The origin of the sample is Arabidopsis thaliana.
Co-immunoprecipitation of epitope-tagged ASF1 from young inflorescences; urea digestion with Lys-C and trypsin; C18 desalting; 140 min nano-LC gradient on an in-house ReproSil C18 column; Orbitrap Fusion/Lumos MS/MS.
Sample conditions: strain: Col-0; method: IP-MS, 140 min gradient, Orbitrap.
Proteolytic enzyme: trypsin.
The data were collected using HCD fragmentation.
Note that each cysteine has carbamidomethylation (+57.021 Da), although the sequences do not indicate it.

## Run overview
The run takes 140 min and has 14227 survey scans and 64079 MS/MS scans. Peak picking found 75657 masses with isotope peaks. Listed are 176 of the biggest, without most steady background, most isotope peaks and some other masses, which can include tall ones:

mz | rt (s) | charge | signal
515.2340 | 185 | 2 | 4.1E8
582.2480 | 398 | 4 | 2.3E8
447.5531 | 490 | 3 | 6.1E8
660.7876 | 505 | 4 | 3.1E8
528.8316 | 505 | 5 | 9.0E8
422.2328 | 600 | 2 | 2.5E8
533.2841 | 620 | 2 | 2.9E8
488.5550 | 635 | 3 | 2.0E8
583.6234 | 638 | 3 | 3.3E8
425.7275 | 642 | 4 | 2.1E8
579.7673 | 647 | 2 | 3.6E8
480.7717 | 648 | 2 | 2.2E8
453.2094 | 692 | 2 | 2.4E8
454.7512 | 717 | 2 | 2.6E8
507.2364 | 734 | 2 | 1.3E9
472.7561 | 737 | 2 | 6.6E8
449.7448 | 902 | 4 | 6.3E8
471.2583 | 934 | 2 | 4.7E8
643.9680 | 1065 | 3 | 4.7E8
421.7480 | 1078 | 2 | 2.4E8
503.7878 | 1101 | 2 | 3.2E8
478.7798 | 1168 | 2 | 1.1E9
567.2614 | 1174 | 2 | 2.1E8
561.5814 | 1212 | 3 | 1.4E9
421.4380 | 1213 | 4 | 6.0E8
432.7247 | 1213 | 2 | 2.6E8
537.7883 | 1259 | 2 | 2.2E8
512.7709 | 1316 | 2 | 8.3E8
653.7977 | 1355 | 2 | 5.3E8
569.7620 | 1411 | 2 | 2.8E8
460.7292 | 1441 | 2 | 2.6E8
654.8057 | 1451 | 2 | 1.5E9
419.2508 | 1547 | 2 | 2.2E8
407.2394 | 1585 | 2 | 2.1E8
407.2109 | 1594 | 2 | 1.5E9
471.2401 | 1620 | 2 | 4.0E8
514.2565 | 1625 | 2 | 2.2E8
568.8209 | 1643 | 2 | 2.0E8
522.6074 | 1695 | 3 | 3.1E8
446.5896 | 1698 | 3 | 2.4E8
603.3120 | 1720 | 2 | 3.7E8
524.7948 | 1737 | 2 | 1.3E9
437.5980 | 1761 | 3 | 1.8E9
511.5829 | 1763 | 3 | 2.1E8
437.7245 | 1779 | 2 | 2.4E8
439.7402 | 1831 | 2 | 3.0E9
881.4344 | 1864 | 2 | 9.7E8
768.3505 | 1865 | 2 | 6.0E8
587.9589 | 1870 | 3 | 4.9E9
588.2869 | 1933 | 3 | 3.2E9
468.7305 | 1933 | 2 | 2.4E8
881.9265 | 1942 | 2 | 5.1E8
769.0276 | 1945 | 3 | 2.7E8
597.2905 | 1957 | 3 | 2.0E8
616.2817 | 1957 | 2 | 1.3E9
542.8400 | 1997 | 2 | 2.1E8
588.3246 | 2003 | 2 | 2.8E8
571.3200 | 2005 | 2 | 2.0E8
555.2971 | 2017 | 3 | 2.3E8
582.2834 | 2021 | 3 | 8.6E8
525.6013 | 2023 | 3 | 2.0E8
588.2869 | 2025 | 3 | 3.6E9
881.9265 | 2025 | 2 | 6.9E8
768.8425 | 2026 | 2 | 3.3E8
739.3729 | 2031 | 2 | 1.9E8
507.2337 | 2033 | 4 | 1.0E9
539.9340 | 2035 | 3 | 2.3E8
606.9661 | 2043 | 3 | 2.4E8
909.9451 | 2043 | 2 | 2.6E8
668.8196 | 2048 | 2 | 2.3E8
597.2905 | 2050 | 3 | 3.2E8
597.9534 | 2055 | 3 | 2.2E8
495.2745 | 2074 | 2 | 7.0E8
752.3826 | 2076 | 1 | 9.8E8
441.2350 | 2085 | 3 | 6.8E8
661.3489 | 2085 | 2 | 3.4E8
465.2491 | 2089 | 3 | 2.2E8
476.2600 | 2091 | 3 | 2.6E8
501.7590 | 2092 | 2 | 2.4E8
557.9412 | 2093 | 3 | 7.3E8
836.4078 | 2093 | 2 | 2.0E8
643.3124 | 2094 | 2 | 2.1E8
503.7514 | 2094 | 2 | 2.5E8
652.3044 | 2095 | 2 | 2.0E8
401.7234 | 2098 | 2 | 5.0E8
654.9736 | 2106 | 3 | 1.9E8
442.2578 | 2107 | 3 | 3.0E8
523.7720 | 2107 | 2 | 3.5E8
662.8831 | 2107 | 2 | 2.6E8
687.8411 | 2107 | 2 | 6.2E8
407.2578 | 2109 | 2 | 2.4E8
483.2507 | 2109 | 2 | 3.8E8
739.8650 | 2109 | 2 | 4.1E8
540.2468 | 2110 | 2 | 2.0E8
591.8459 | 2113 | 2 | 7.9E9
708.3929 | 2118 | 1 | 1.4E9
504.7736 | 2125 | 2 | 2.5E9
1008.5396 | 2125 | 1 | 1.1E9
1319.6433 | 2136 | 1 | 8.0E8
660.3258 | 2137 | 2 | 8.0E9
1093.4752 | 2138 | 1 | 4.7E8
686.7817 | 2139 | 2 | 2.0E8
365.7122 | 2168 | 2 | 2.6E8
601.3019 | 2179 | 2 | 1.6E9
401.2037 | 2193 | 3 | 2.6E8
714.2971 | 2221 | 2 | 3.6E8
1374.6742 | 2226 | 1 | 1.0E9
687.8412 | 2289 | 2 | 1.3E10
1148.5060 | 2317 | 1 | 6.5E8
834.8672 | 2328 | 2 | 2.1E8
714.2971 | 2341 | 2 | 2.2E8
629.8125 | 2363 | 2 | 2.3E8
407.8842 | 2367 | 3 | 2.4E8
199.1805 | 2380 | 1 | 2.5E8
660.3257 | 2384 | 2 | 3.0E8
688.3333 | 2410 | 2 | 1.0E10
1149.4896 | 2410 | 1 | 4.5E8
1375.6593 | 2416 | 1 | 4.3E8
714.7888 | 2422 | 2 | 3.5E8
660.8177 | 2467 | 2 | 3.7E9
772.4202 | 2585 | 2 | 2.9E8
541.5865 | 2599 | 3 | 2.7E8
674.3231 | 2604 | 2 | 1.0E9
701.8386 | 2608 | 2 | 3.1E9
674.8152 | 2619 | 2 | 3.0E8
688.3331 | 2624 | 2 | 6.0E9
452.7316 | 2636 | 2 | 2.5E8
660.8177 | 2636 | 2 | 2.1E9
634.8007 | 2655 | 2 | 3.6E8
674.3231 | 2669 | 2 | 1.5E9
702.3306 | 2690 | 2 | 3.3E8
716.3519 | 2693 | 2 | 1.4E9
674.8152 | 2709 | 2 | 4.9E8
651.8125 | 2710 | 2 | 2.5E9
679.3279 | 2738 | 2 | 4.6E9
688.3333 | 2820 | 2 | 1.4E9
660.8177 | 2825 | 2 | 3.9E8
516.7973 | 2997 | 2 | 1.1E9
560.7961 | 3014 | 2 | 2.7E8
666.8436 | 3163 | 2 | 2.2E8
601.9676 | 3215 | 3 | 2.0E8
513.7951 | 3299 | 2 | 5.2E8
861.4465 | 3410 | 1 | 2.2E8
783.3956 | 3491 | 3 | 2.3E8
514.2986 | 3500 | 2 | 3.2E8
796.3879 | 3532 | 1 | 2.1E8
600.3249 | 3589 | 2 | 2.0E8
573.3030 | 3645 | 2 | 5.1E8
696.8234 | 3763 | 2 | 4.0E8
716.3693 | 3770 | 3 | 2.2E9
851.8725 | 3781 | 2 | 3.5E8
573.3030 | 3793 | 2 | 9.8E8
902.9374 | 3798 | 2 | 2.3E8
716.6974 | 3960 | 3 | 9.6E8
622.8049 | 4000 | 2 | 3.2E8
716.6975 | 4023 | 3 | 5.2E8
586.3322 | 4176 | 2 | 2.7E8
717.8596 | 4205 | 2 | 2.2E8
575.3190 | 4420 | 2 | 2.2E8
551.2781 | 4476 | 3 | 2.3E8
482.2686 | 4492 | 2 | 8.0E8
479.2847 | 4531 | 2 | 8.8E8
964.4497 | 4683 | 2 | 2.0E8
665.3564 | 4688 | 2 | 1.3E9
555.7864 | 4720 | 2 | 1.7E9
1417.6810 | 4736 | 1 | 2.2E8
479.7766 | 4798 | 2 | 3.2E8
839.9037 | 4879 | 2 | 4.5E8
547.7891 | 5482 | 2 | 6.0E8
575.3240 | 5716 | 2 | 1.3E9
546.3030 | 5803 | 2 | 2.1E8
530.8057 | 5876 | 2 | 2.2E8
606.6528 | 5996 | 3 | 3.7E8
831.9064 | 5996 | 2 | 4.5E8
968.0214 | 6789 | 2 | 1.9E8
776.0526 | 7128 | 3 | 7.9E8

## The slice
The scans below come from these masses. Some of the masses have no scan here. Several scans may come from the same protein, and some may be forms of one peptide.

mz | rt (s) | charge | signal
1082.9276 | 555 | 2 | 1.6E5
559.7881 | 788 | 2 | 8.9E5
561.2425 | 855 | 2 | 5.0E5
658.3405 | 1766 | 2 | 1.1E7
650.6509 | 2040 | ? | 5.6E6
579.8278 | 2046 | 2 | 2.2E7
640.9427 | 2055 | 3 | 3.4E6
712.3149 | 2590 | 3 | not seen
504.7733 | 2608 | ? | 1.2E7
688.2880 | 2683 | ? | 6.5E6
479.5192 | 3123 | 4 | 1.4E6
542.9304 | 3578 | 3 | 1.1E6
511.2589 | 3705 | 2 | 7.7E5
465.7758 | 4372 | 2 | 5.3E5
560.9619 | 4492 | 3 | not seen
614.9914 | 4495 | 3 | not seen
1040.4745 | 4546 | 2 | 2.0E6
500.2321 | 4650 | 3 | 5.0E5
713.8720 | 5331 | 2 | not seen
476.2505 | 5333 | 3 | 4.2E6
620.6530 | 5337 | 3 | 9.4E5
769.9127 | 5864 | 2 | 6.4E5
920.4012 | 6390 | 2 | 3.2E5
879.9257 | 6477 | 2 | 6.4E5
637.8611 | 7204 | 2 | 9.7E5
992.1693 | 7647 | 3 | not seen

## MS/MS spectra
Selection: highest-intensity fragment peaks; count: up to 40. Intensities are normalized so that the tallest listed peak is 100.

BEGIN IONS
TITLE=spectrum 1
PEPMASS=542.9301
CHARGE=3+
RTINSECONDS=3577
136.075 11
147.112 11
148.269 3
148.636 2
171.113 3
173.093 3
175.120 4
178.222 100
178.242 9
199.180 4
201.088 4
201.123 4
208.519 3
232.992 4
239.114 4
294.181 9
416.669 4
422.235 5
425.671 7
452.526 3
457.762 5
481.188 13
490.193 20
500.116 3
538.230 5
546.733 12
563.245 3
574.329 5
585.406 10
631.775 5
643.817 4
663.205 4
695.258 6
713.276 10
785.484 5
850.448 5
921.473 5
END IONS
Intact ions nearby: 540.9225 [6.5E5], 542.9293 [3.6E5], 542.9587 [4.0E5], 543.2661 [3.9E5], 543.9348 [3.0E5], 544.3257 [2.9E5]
Interpreted peaks: y1 at 147.11, b2 at 239.11, y2 at 294.18, b7-H2O²⁺ at 416.67, y4 at 422.24, b7²⁺ at 425.67, y8²⁺ at 457.76, b8-H2O²⁺ at 481.19, b8²⁺ at 490.19, b9²⁺ at 546.73, b6-H2O at 695.26, b6 at 713.28
Candidate: HTDETEHELLGAFK
ID confidence: confident, 99%

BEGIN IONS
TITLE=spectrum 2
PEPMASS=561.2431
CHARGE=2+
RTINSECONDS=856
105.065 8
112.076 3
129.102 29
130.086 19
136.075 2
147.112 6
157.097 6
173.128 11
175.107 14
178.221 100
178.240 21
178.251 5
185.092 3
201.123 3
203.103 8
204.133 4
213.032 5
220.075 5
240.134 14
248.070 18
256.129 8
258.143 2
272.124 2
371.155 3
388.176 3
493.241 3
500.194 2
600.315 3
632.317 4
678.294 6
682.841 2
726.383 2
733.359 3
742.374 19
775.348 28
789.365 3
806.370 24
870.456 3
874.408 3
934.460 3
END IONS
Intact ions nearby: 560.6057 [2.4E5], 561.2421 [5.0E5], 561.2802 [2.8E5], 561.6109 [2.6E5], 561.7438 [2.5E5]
Interpreted peaks: y1-H2O at 129.10, y1-NH3 at 130.09, y1 at 147.11, a2 at 220.08, b2 at 248.07, int. PSA at 256.13, y2-H2O at 258.14, int. PSAD at 371.16, y7²⁺ at 388.18, int. PSADE at 500.19, y6 at 678.29, y7 at 775.35, y8 at 874.41
Candidate: SCVPSADEEK
ID confidence: probable, 85%

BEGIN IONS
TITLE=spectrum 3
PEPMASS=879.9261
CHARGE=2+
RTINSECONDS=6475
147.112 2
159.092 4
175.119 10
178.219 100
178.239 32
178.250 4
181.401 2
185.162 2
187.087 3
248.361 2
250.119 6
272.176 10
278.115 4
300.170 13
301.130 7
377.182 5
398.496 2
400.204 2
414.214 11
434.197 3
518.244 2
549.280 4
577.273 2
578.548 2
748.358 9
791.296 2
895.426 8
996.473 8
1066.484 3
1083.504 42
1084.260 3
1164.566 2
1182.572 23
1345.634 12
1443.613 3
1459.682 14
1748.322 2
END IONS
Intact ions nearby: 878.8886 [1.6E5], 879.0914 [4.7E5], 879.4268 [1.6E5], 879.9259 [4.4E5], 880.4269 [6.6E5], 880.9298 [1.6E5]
Interpreted peaks: imm(W) at 159.09, y1 at 175.12, int. NY-CO at 250.12, a2 at 272.18, int. NY at 278.12, b2 at 300.17, int. WN at 301.13, int. NYV at 377.18, b3 at 414.21, y4 at 434.20, a4 at 549.28, b4 at 577.27, y7 at 748.36, y8 at 895.43, y9 at 996.47, y10-NH3 at 1066.48, y10 at 1083.50, y11-H2O at 1164.57, y11 at 1182.57, y12 at 1345.63, y13 at 1459.68
Candidate: LWNYVSTFSNLSGDR
ID confidence: confident, 99%

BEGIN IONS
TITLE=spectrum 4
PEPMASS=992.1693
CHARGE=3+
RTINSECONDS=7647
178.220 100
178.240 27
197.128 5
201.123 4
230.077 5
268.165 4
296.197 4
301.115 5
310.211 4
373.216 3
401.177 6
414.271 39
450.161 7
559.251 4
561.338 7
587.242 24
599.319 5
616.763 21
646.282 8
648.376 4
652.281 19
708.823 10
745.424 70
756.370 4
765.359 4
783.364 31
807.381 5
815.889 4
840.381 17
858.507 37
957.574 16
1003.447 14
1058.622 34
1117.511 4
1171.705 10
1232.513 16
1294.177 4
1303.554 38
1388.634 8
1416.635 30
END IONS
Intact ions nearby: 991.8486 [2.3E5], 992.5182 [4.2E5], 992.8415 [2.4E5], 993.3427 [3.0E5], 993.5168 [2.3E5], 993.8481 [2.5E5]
Interpreted peaks: no assignments
Candidate: none found

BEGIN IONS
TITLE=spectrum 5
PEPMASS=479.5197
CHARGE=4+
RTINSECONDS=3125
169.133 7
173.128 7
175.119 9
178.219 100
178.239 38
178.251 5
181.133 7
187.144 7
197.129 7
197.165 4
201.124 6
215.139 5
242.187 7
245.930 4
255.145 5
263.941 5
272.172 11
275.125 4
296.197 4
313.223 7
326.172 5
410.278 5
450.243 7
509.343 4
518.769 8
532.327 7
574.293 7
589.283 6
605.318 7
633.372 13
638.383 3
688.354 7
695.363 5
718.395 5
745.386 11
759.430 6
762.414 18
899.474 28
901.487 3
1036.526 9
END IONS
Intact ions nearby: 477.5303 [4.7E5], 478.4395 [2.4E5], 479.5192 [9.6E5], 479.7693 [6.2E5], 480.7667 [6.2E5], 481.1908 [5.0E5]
Interpreted peaks: y1 at 175.12, b4-NH3²⁺ at 197.13, b2 at 242.19, y2-NH3 at 255.15, y2 at 272.17, int. HH at 275.13, b3-NH3 at 296.20, b3 at 313.22, int. PVE at 326.17, b4 at 410.28, y7²⁺ at 450.24, b5 at 509.34, y8²⁺ at 518.77, y4 at 532.33, y9-NH3²⁺ at 574.29, y5 at 633.37, b6 at 638.38, y6-NH3 at 745.39, y6 at 762.41, y7 at 899.47, y8 at 1036.53
Candidate: KIAPVELQHHETFLPR
ID confidence: confident, 99%

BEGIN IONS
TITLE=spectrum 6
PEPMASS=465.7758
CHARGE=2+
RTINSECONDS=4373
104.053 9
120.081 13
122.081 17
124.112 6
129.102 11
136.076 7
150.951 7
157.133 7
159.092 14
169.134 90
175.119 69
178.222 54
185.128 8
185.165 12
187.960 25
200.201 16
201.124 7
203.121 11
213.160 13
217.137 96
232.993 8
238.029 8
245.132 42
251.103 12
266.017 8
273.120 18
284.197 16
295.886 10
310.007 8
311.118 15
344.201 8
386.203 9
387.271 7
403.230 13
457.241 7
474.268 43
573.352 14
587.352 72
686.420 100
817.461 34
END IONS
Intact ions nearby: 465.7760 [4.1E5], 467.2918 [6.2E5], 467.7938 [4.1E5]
Interpreted peaks: imm(M) at 104.05, int. LA-CO at 157.13, y1 at 175.12, int. LA at 185.13, int. VL-CO at 185.17, int. VL at 213.16, a2 at 217.14, b2 at 245.13, y2-NH3 at 273.12, int. VLA at 284.20, b3 at 344.20, y3-NH3 at 386.20, y3 at 403.23, y4-NH3 at 457.24, y4 at 474.27, y5 at 587.35, y6 at 686.42, y7 at 817.46
Candidate: IMVLAIDR
ID confidence: confident, 99%

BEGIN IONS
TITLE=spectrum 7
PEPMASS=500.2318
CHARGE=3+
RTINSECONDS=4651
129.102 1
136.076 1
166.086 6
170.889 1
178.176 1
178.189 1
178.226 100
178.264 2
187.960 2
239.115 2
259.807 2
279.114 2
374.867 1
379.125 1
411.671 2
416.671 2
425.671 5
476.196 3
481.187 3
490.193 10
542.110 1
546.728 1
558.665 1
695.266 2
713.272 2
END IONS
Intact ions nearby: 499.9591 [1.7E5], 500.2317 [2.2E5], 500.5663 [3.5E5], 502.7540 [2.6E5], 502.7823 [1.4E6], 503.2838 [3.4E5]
Against scan 1, the neutral mass is about 128.09 Da lighter. The peaks in common include that scan's b2, b6, b7²⁺, b8²⁺ and b9²⁺. Shifted by that mass: that scan's y2 to 166.09 (y1 here).
Interpreted peaks: y1 at 166.09, b2 at 239.12, b7-H2O²⁺ at 416.67, b7²⁺ at 425.67, b8-H2O²⁺ at 481.19, b8²⁺ at 490.19, b9²⁺ at 546.73, b6-H2O at 695.27, b6 at 713.27
Candidate: HTDETEHELLGAF
ID confidence: confident, 99%

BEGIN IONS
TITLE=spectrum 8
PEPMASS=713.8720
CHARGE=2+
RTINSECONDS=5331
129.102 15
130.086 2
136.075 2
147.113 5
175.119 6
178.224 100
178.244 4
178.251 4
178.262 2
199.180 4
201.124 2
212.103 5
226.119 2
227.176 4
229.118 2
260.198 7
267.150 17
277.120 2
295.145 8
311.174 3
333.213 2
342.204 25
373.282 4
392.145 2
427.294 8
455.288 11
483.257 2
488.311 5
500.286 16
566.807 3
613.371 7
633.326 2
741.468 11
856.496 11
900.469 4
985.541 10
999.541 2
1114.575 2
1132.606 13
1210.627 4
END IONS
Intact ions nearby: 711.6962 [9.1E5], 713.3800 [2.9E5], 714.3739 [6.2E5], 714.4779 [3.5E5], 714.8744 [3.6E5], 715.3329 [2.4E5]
Interpreted peaks: y1 at 175.12, a2 at 267.15, b2 at 295.15, int. FED at 392.15, y4-NH3 at 483.26, y4 at 500.29, y9²⁺ at 566.81, y5 at 613.37, y6 at 741.47, y7 at 856.50, y8 at 985.54, y9 at 1132.61
Candidate: FFFEDKLPVER
ID confidence: confident, 99%

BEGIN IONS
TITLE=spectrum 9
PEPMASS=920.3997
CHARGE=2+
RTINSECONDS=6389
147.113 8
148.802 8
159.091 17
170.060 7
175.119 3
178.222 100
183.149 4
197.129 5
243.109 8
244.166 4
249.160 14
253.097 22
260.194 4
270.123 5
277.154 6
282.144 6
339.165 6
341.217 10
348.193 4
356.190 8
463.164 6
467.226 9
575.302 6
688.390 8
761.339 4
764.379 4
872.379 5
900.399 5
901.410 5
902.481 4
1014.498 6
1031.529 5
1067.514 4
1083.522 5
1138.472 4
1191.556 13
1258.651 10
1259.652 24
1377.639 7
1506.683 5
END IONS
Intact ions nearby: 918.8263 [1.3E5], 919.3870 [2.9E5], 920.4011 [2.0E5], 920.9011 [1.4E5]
Interpreted peaks: y1 at 147.11, imm(W) at 159.09, y2 at 260.19, b2-CH4SO at 270.12, b3 at 463.16, y5 at 575.30, y6 at 688.39, y8 at 902.48, y9-NH3 at 1014.50, y9 at 1031.53, y10 at 1191.56, y11 at 1377.64, y12 at 1506.68
Candidate: WM[+15.9949]EWCEDVLADEIK
ID confidence: confident, 99%

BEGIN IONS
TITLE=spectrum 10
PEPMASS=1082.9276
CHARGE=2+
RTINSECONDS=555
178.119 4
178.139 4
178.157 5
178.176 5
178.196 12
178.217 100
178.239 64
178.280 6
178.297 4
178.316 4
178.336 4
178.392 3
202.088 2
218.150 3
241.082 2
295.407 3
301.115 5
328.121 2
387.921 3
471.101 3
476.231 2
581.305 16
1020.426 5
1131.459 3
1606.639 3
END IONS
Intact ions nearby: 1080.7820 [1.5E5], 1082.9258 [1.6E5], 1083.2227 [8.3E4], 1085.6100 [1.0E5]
Interpreted peaks: y2 at 218.15, b3 at 301.12, y4 at 476.23, y9 at 1020.43, y10-NH3 at 1131.46
Candidate: NGEEETQNDQSNNNDEEAK
ID confidence: probable, 90%

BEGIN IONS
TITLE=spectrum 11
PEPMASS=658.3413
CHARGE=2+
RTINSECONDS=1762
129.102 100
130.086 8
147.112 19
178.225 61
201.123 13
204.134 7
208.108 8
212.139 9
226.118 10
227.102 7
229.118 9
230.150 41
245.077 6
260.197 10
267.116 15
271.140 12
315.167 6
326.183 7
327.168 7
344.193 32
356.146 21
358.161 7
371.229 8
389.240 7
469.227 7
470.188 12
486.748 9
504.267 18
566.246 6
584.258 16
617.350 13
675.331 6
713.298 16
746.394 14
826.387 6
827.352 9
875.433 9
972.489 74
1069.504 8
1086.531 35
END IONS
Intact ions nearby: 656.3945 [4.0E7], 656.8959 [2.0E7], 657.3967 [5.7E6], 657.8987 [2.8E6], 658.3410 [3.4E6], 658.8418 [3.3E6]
Interpreted peaks: y1-H2O at 129.10, y1-NH3 at 130.09, y1 at 147.11, int. ID-CO at 201.12, b2-H2O at 212.14, int. PE at 227.10, int. ID at 229.12, b2 at 230.15, int. DE at 245.08, y2 at 260.20, b3-H2O at 326.18, b3-NH3 at 327.17, b3 at 344.19, int. PEE at 356.15, int. EID at 358.16, y3-H2O at 371.23, y3 at 389.24, int. PEEI at 469.23, int. NPEE at 470.19, y8²⁺ at 486.75, y4 at 504.27, int. PEEID at 584.26, y5 at 617.35, int. PEEIDE at 713.30, y6 at 746.39, y7 at 875.43, y8 at 972.49, y9-NH3 at 1069.50, y9 at 1086.53
Candidate: TKNPEEIDELK
ID confidence: confident, 99%

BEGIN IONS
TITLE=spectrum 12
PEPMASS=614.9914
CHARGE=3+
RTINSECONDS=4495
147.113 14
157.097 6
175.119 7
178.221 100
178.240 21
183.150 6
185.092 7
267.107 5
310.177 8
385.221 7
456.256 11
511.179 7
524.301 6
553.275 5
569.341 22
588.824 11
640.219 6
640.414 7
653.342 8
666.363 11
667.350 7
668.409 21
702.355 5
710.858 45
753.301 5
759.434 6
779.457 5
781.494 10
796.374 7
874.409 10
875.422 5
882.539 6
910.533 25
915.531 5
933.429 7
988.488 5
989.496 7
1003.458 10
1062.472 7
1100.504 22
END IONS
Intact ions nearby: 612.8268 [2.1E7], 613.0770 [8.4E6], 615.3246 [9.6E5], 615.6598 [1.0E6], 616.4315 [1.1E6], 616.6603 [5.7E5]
Interpreted peaks: y1 at 147.11, int. EH at 267.11, y2 at 310.18, b3 at 385.22, b4 at 456.26, int. HEED at 511.18, b9²⁺ at 524.30, b5 at 569.34, b10²⁺ at 588.82, a6 at 640.41, b11²⁺ at 653.34, b6 at 668.41, b12²⁺ at 710.86, b7 at 781.49, y6 at 796.37, a8 at 882.54, b8 at 910.53, y7 at 933.43, y8 at 1062.47
Candidate: RIDAIVLEHEEDLYK
ID confidence: confident, 99%

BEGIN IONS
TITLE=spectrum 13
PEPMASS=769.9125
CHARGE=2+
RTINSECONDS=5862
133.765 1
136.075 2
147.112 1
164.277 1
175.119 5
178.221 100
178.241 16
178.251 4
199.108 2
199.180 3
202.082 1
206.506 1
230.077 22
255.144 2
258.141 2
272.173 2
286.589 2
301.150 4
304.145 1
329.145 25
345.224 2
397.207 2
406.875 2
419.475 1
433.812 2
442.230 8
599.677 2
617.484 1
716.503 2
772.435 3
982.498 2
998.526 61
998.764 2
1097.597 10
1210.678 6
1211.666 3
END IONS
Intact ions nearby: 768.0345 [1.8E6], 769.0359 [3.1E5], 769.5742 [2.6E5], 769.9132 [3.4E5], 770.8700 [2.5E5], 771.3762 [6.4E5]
Interpreted peaks: y1 at 175.12, a2 at 202.08, b2 at 230.08, a3 at 301.15, b3 at 329.15, y3 at 345.22, b4 at 442.23, y7 at 772.44, y9 at 998.53, y10 at 1097.60, y11 at 1210.68
Candidate: DNVLVPEIANEVAR
ID confidence: confident, 99%

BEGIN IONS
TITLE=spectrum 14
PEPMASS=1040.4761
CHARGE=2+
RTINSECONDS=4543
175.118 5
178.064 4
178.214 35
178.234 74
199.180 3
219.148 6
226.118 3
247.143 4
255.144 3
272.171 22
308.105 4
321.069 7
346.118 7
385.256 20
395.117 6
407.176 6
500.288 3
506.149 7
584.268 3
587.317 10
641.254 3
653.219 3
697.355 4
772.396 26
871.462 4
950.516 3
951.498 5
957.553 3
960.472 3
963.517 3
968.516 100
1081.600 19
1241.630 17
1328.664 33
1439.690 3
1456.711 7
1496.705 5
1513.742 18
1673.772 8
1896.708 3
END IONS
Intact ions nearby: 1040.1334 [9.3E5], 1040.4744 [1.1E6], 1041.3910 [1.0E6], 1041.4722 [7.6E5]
Interpreted peaks: y1 at 175.12, a2 at 219.15, b2 at 247.14, y2-NH3 at 255.14, y2 at 272.17, int. FC at 308.11, int. CC at 321.07, int. CGQ at 346.12, y3 at 385.26, b3 at 407.18, y4 at 500.29, int. CCGQ at 506.15, int. PVGQSD at 584.27, y5 at 587.32, y7 at 772.40, y8 at 871.46, y9-NH3 at 951.50, y9 at 968.52, y10 at 1081.60, y11 at 1241.63, y12 at 1328.66, y13-NH3 at 1439.69, y13 at 1456.71, y14-NH3 at 1496.71, y14 at 1513.74, y15 at 1673.77
Candidate: VFCCGQSCLPVGQSDIPR
ID confidence: confident, 99%

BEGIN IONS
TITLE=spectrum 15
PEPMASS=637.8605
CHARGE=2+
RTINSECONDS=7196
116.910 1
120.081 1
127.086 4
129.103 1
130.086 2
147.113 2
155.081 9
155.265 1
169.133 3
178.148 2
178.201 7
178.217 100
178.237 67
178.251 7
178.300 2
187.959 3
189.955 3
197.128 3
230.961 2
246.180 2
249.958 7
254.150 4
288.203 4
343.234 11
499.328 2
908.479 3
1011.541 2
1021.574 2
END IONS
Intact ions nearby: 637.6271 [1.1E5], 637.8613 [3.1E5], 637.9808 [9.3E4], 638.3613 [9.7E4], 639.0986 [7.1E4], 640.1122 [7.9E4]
Interpreted peaks: imm(F) at 120.08, a2 at 127.09, y1-H2O at 129.10, y1-NH3 at 130.09, y1 at 147.11, b2 at 155.08, y2 at 246.18, b3 at 254.15, y3 at 343.23, y5 at 499.33, y8 at 908.48, b10-H2O at 1011.54, y9 at 1021.57
Candidate: GPVLDFFGVPVK
ID confidence: confident, 99%

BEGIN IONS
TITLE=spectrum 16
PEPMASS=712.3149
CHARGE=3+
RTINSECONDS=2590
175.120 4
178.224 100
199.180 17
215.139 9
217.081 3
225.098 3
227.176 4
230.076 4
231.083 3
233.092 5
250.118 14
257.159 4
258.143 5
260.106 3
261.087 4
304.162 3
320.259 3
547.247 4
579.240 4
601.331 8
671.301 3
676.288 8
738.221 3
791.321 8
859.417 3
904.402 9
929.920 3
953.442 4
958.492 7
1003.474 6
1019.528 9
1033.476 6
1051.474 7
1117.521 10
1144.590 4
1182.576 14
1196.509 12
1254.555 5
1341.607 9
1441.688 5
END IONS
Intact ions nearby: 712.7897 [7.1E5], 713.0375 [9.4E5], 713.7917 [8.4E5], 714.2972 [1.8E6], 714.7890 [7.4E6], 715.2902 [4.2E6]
Interpreted peaks: y1 at 175.12, a2 at 250.12, b2-H2O at 260.11, b2-NH3 at 261.09, y2 at 304.16, y4 at 547.25, y11²⁺ at 671.30, y5 at 676.29, y6 at 791.32, y7 at 904.40, y8 at 1003.47, y9 at 1117.52, y10 at 1254.56, y11 at 1341.61
Candidate: NYSNDTVSHNVLDENEER
ID confidence: confident, 99%

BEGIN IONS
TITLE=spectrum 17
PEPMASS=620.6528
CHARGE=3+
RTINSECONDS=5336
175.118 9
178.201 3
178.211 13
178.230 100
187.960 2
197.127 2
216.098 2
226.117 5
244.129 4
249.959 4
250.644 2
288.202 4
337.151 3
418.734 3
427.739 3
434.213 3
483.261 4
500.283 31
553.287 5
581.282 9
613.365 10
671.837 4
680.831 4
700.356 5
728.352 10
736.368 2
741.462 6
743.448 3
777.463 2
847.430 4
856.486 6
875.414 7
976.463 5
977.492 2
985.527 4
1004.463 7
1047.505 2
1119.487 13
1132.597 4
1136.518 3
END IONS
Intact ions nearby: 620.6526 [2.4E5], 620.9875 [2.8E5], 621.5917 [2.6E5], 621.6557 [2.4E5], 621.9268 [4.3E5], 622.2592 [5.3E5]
Compared with scan 8, the neutral mass is about 433.21 Da heavier. Recurring here: that scan's y1, y4, y5, y6, y7, y8 and y9. Moved by the same mass: that scan's b2 to 728.35 (b5 here).
Interpreted peaks: y1 at 175.12, int. PV at 197.13, int. DK at 244.13, y4²⁺ at 250.64, b3 at 434.21, y4-NH3 at 483.26, y4 at 500.28, a4 at 553.29, b4 at 581.28, y5 at 613.37, b10-H2O²⁺ at 671.84, b10²⁺ at 680.83, a5 at 700.36, b5 at 728.35, y6 at 741.46, y7 at 856.49, b6 at 875.41, a7 at 976.46, y8 at 985.53, b7 at 1004.46, b8 at 1119.49, y9 at 1132.60
Candidate: RYNFFFEDKLPVER
ID confidence: confident, 99%

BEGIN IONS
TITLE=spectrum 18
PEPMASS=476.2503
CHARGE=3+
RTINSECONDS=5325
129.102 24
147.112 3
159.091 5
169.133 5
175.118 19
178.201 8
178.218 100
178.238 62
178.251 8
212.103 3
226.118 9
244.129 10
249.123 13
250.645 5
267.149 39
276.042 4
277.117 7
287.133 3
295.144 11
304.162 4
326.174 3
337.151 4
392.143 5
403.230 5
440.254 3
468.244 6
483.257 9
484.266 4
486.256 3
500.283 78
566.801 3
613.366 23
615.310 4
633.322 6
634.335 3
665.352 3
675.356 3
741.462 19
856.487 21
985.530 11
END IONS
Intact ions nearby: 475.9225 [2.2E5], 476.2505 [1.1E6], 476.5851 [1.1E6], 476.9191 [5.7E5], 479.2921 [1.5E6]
Same neutral mass as scan 8, in a different charge state and at about the same time. The peaks in common include scan 8's b2, y1, y4, y5, y6, y7, y8 and y9²⁺.
Interpreted peaks: y1 at 175.12, int. DK at 244.13, int. FE-CO at 249.12, y4²⁺ at 250.65, a2 at 267.15, int. FE at 277.12, y2-NH3 at 287.13, b2 at 295.14, y2 at 304.16, int. PVE at 326.17, int. FED at 392.14, y3 at 403.23, y4-NH3 at 483.26, y8-H2O²⁺ at 484.27, int. EDKL at 486.26, y4 at 500.28, y9²⁺ at 566.80, y5 at 613.37, y6 at 741.46, y7 at 856.49, y8 at 985.53
Candidate: FFFEDKLPVER
ID confidence: confident, 99%

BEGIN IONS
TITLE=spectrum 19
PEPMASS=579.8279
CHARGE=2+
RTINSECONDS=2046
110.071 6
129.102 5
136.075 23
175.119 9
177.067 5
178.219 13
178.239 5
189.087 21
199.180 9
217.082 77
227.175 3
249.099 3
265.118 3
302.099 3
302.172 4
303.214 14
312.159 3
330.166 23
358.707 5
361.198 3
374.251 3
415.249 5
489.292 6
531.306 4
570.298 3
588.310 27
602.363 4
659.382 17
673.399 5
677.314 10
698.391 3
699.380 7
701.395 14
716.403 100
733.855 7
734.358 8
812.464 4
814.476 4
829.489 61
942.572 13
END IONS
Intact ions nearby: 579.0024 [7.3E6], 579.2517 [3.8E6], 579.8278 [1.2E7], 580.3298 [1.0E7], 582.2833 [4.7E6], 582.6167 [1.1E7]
Interpreted peaks: y1-H2O at 129.10, a2 at 189.09, int. IL-CO at 199.18, b2 at 217.08, int. IL at 227.18, a3 at 302.17, y2 at 303.21, b3-H2O at 312.16, b3 at 330.17, y7²⁺ at 358.71, y8²⁺ at 415.25, y5 at 602.36, y6 at 659.38, y7-H2O at 698.39, y7-NH3 at 699.38, y7 at 716.40, y8-NH3 at 812.46, y8 at 829.49, y9 at 942.57
Candidate: SEILGGAIDRK
ID confidence: confident, 99%

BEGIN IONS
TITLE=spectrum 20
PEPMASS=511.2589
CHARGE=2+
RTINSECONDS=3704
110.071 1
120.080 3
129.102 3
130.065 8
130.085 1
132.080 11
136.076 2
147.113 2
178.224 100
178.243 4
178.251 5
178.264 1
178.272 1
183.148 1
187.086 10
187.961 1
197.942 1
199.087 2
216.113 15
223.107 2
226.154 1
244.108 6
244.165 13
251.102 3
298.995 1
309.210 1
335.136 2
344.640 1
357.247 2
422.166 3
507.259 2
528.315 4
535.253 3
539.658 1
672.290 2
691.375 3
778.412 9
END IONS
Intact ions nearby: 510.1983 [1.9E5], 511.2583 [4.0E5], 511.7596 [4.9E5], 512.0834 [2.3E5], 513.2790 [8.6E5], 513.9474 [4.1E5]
Interpreted peaks: y1-H2O at 129.10, y1-NH3 at 130.09, imm(Y) at 136.08, y1 at 147.11, a2 at 216.11, y2-H2O at 226.15, b2 at 244.11, y2 at 244.17, int. YGN at 335.14, y3 at 357.25, int. SYGN at 422.17, y5 at 528.32, y6 at 691.38, y7 at 778.41
Candidate: GWSYGNLPK
ID confidence: confident, 99%

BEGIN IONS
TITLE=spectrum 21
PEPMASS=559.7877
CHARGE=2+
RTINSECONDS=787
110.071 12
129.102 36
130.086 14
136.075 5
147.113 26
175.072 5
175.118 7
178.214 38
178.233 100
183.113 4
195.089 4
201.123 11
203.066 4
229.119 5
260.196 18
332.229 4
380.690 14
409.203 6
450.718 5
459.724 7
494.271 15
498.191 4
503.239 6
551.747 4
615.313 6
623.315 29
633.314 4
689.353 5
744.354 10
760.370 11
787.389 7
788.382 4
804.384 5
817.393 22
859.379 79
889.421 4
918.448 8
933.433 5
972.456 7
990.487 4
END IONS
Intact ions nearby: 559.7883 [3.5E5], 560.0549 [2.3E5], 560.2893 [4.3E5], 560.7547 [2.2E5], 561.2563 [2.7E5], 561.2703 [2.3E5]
Interpreted peaks: y1-H2O at 129.10, y1-NH3 at 130.09, y1 at 147.11, y2 at 260.20, y8²⁺ at 503.24, b5 at 615.31, y5 at 633.31, b6 at 744.35, b7 at 859.38, b8 at 972.46
Candidate: LRSEEEDLK
ID confidence: possible, 55%
Other contenders: LSREEEDLK (possible, 45%)
These differ by one swap of neighbours.

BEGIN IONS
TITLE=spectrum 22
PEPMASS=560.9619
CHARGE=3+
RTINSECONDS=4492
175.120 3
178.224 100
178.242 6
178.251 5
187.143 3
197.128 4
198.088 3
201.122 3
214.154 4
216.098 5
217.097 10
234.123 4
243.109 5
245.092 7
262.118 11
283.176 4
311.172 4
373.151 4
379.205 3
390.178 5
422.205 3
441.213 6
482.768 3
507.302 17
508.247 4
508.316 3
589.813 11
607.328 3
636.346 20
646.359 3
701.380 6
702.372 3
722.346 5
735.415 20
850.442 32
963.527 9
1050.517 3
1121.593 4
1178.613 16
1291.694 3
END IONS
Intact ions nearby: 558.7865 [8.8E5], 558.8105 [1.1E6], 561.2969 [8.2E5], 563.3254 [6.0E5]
Interpreted peaks: int. GGT-H2O at 198.09, int. GGT at 216.10, a2 at 234.12, int. NQ at 243.11, b2-NH3 at 245.09, b2 at 262.12, b3-NH3 at 373.15, b3 at 390.18, y4 at 507.30, y11²⁺ at 589.81, y5 at 636.35, y12²⁺ at 646.36, y13-H2O²⁺ at 701.38, y6 at 735.42, y7 at 850.44, y8 at 963.53, y10 at 1121.59, y11 at 1178.61, y12 at 1291.69
Candidate: FNQLGGTLDVEGFRK
ID confidence: confident, 99%

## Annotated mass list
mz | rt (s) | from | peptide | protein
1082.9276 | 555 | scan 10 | NGEEETQNDQSNNNDEEAK | F20P5.28
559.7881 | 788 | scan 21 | LRSEEEDLK (uncertain) | MTA, if the peptide is right
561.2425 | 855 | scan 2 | SCVPSADEEK | F20P5.28
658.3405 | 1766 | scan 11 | TKNPEEIDELK | rRNA biogenesis protein RRP36 (Q8W1E4)
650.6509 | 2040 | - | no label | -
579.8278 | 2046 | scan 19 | SEILGGAIDRK | CKB3 (or a close relative)
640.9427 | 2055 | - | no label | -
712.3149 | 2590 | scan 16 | NYSNDTVSHNVLDENEER | CHR5
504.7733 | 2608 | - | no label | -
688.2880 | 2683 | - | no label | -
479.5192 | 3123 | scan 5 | KIAPVELQHHETFLPR | CHR5
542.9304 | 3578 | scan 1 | HTDETEHELLGAFK | CHR5
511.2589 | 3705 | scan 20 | GWSYGNLPK | CHR5
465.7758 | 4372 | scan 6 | IMVLAIDR | MTA
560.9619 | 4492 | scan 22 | FNQLGGTLDVEGFRK | rRNA biogenesis protein RRP36 (Q8W1E4)
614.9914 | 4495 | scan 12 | RIDAIVLEHEEDLYK | CHR5
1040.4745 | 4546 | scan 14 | VFCCGQSCLPVGQSDIPR | CKB3 (or a close relative)
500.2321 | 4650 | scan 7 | HTDETEHELLGAF | CHR5
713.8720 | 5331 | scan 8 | FFFEDKLPVER | rRNA biogenesis protein RRP36 (Q8W1E4)
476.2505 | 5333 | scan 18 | FFFEDKLPVER | rRNA biogenesis protein RRP36 (Q8W1E4)
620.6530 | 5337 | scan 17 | RYNFFFEDKLPVER | rRNA biogenesis protein RRP36 (Q8W1E4)
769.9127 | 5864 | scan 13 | DNVLVPEIANEVAR | RNA-binding protein-like (Q9FJK5)
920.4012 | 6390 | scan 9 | WM[+15.9949]EWCEDVLADEIK | CHR5
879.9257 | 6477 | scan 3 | LWNYVSTFSNLSGDR | CHR5
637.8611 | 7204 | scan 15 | GPVLDFFGVPVK | CHR5
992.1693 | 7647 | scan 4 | no label | -

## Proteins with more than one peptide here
- Scans 1, 3, 5, 7, 9, 12, 15, 16 and 20: 9 peptides of Protein CHROMATIN REMODELING 5 (CHR5, F4IV99). These scans cover residues 6-23, 1157-1170, 1262-1270, 1332-1343, 1422-1437, 1537-1550, 1584-1598 and 1606-1620 of its 1724 residues.
- Scans 2 and 10: 2 peptides of F20P5.28 protein (F20P5.28, O04546). These scans cover residues 246-264 and 288-297 of its 358 residues.
- Scans 8, 11, 17, 18 and 22: 4 peptides of rRNA biogenesis protein RRP36 (At1g12650, Q8W1E4). These scans cover residues 107-135 and 145-155 of its 248 residues.
- Scans 14 and 19: 2 peptides of Casein kinase II subunit beta-3 (CKB3, O81275). These scans cover residues 16-26 and 193-210 of its 276 residues. Each could also come from a close relative.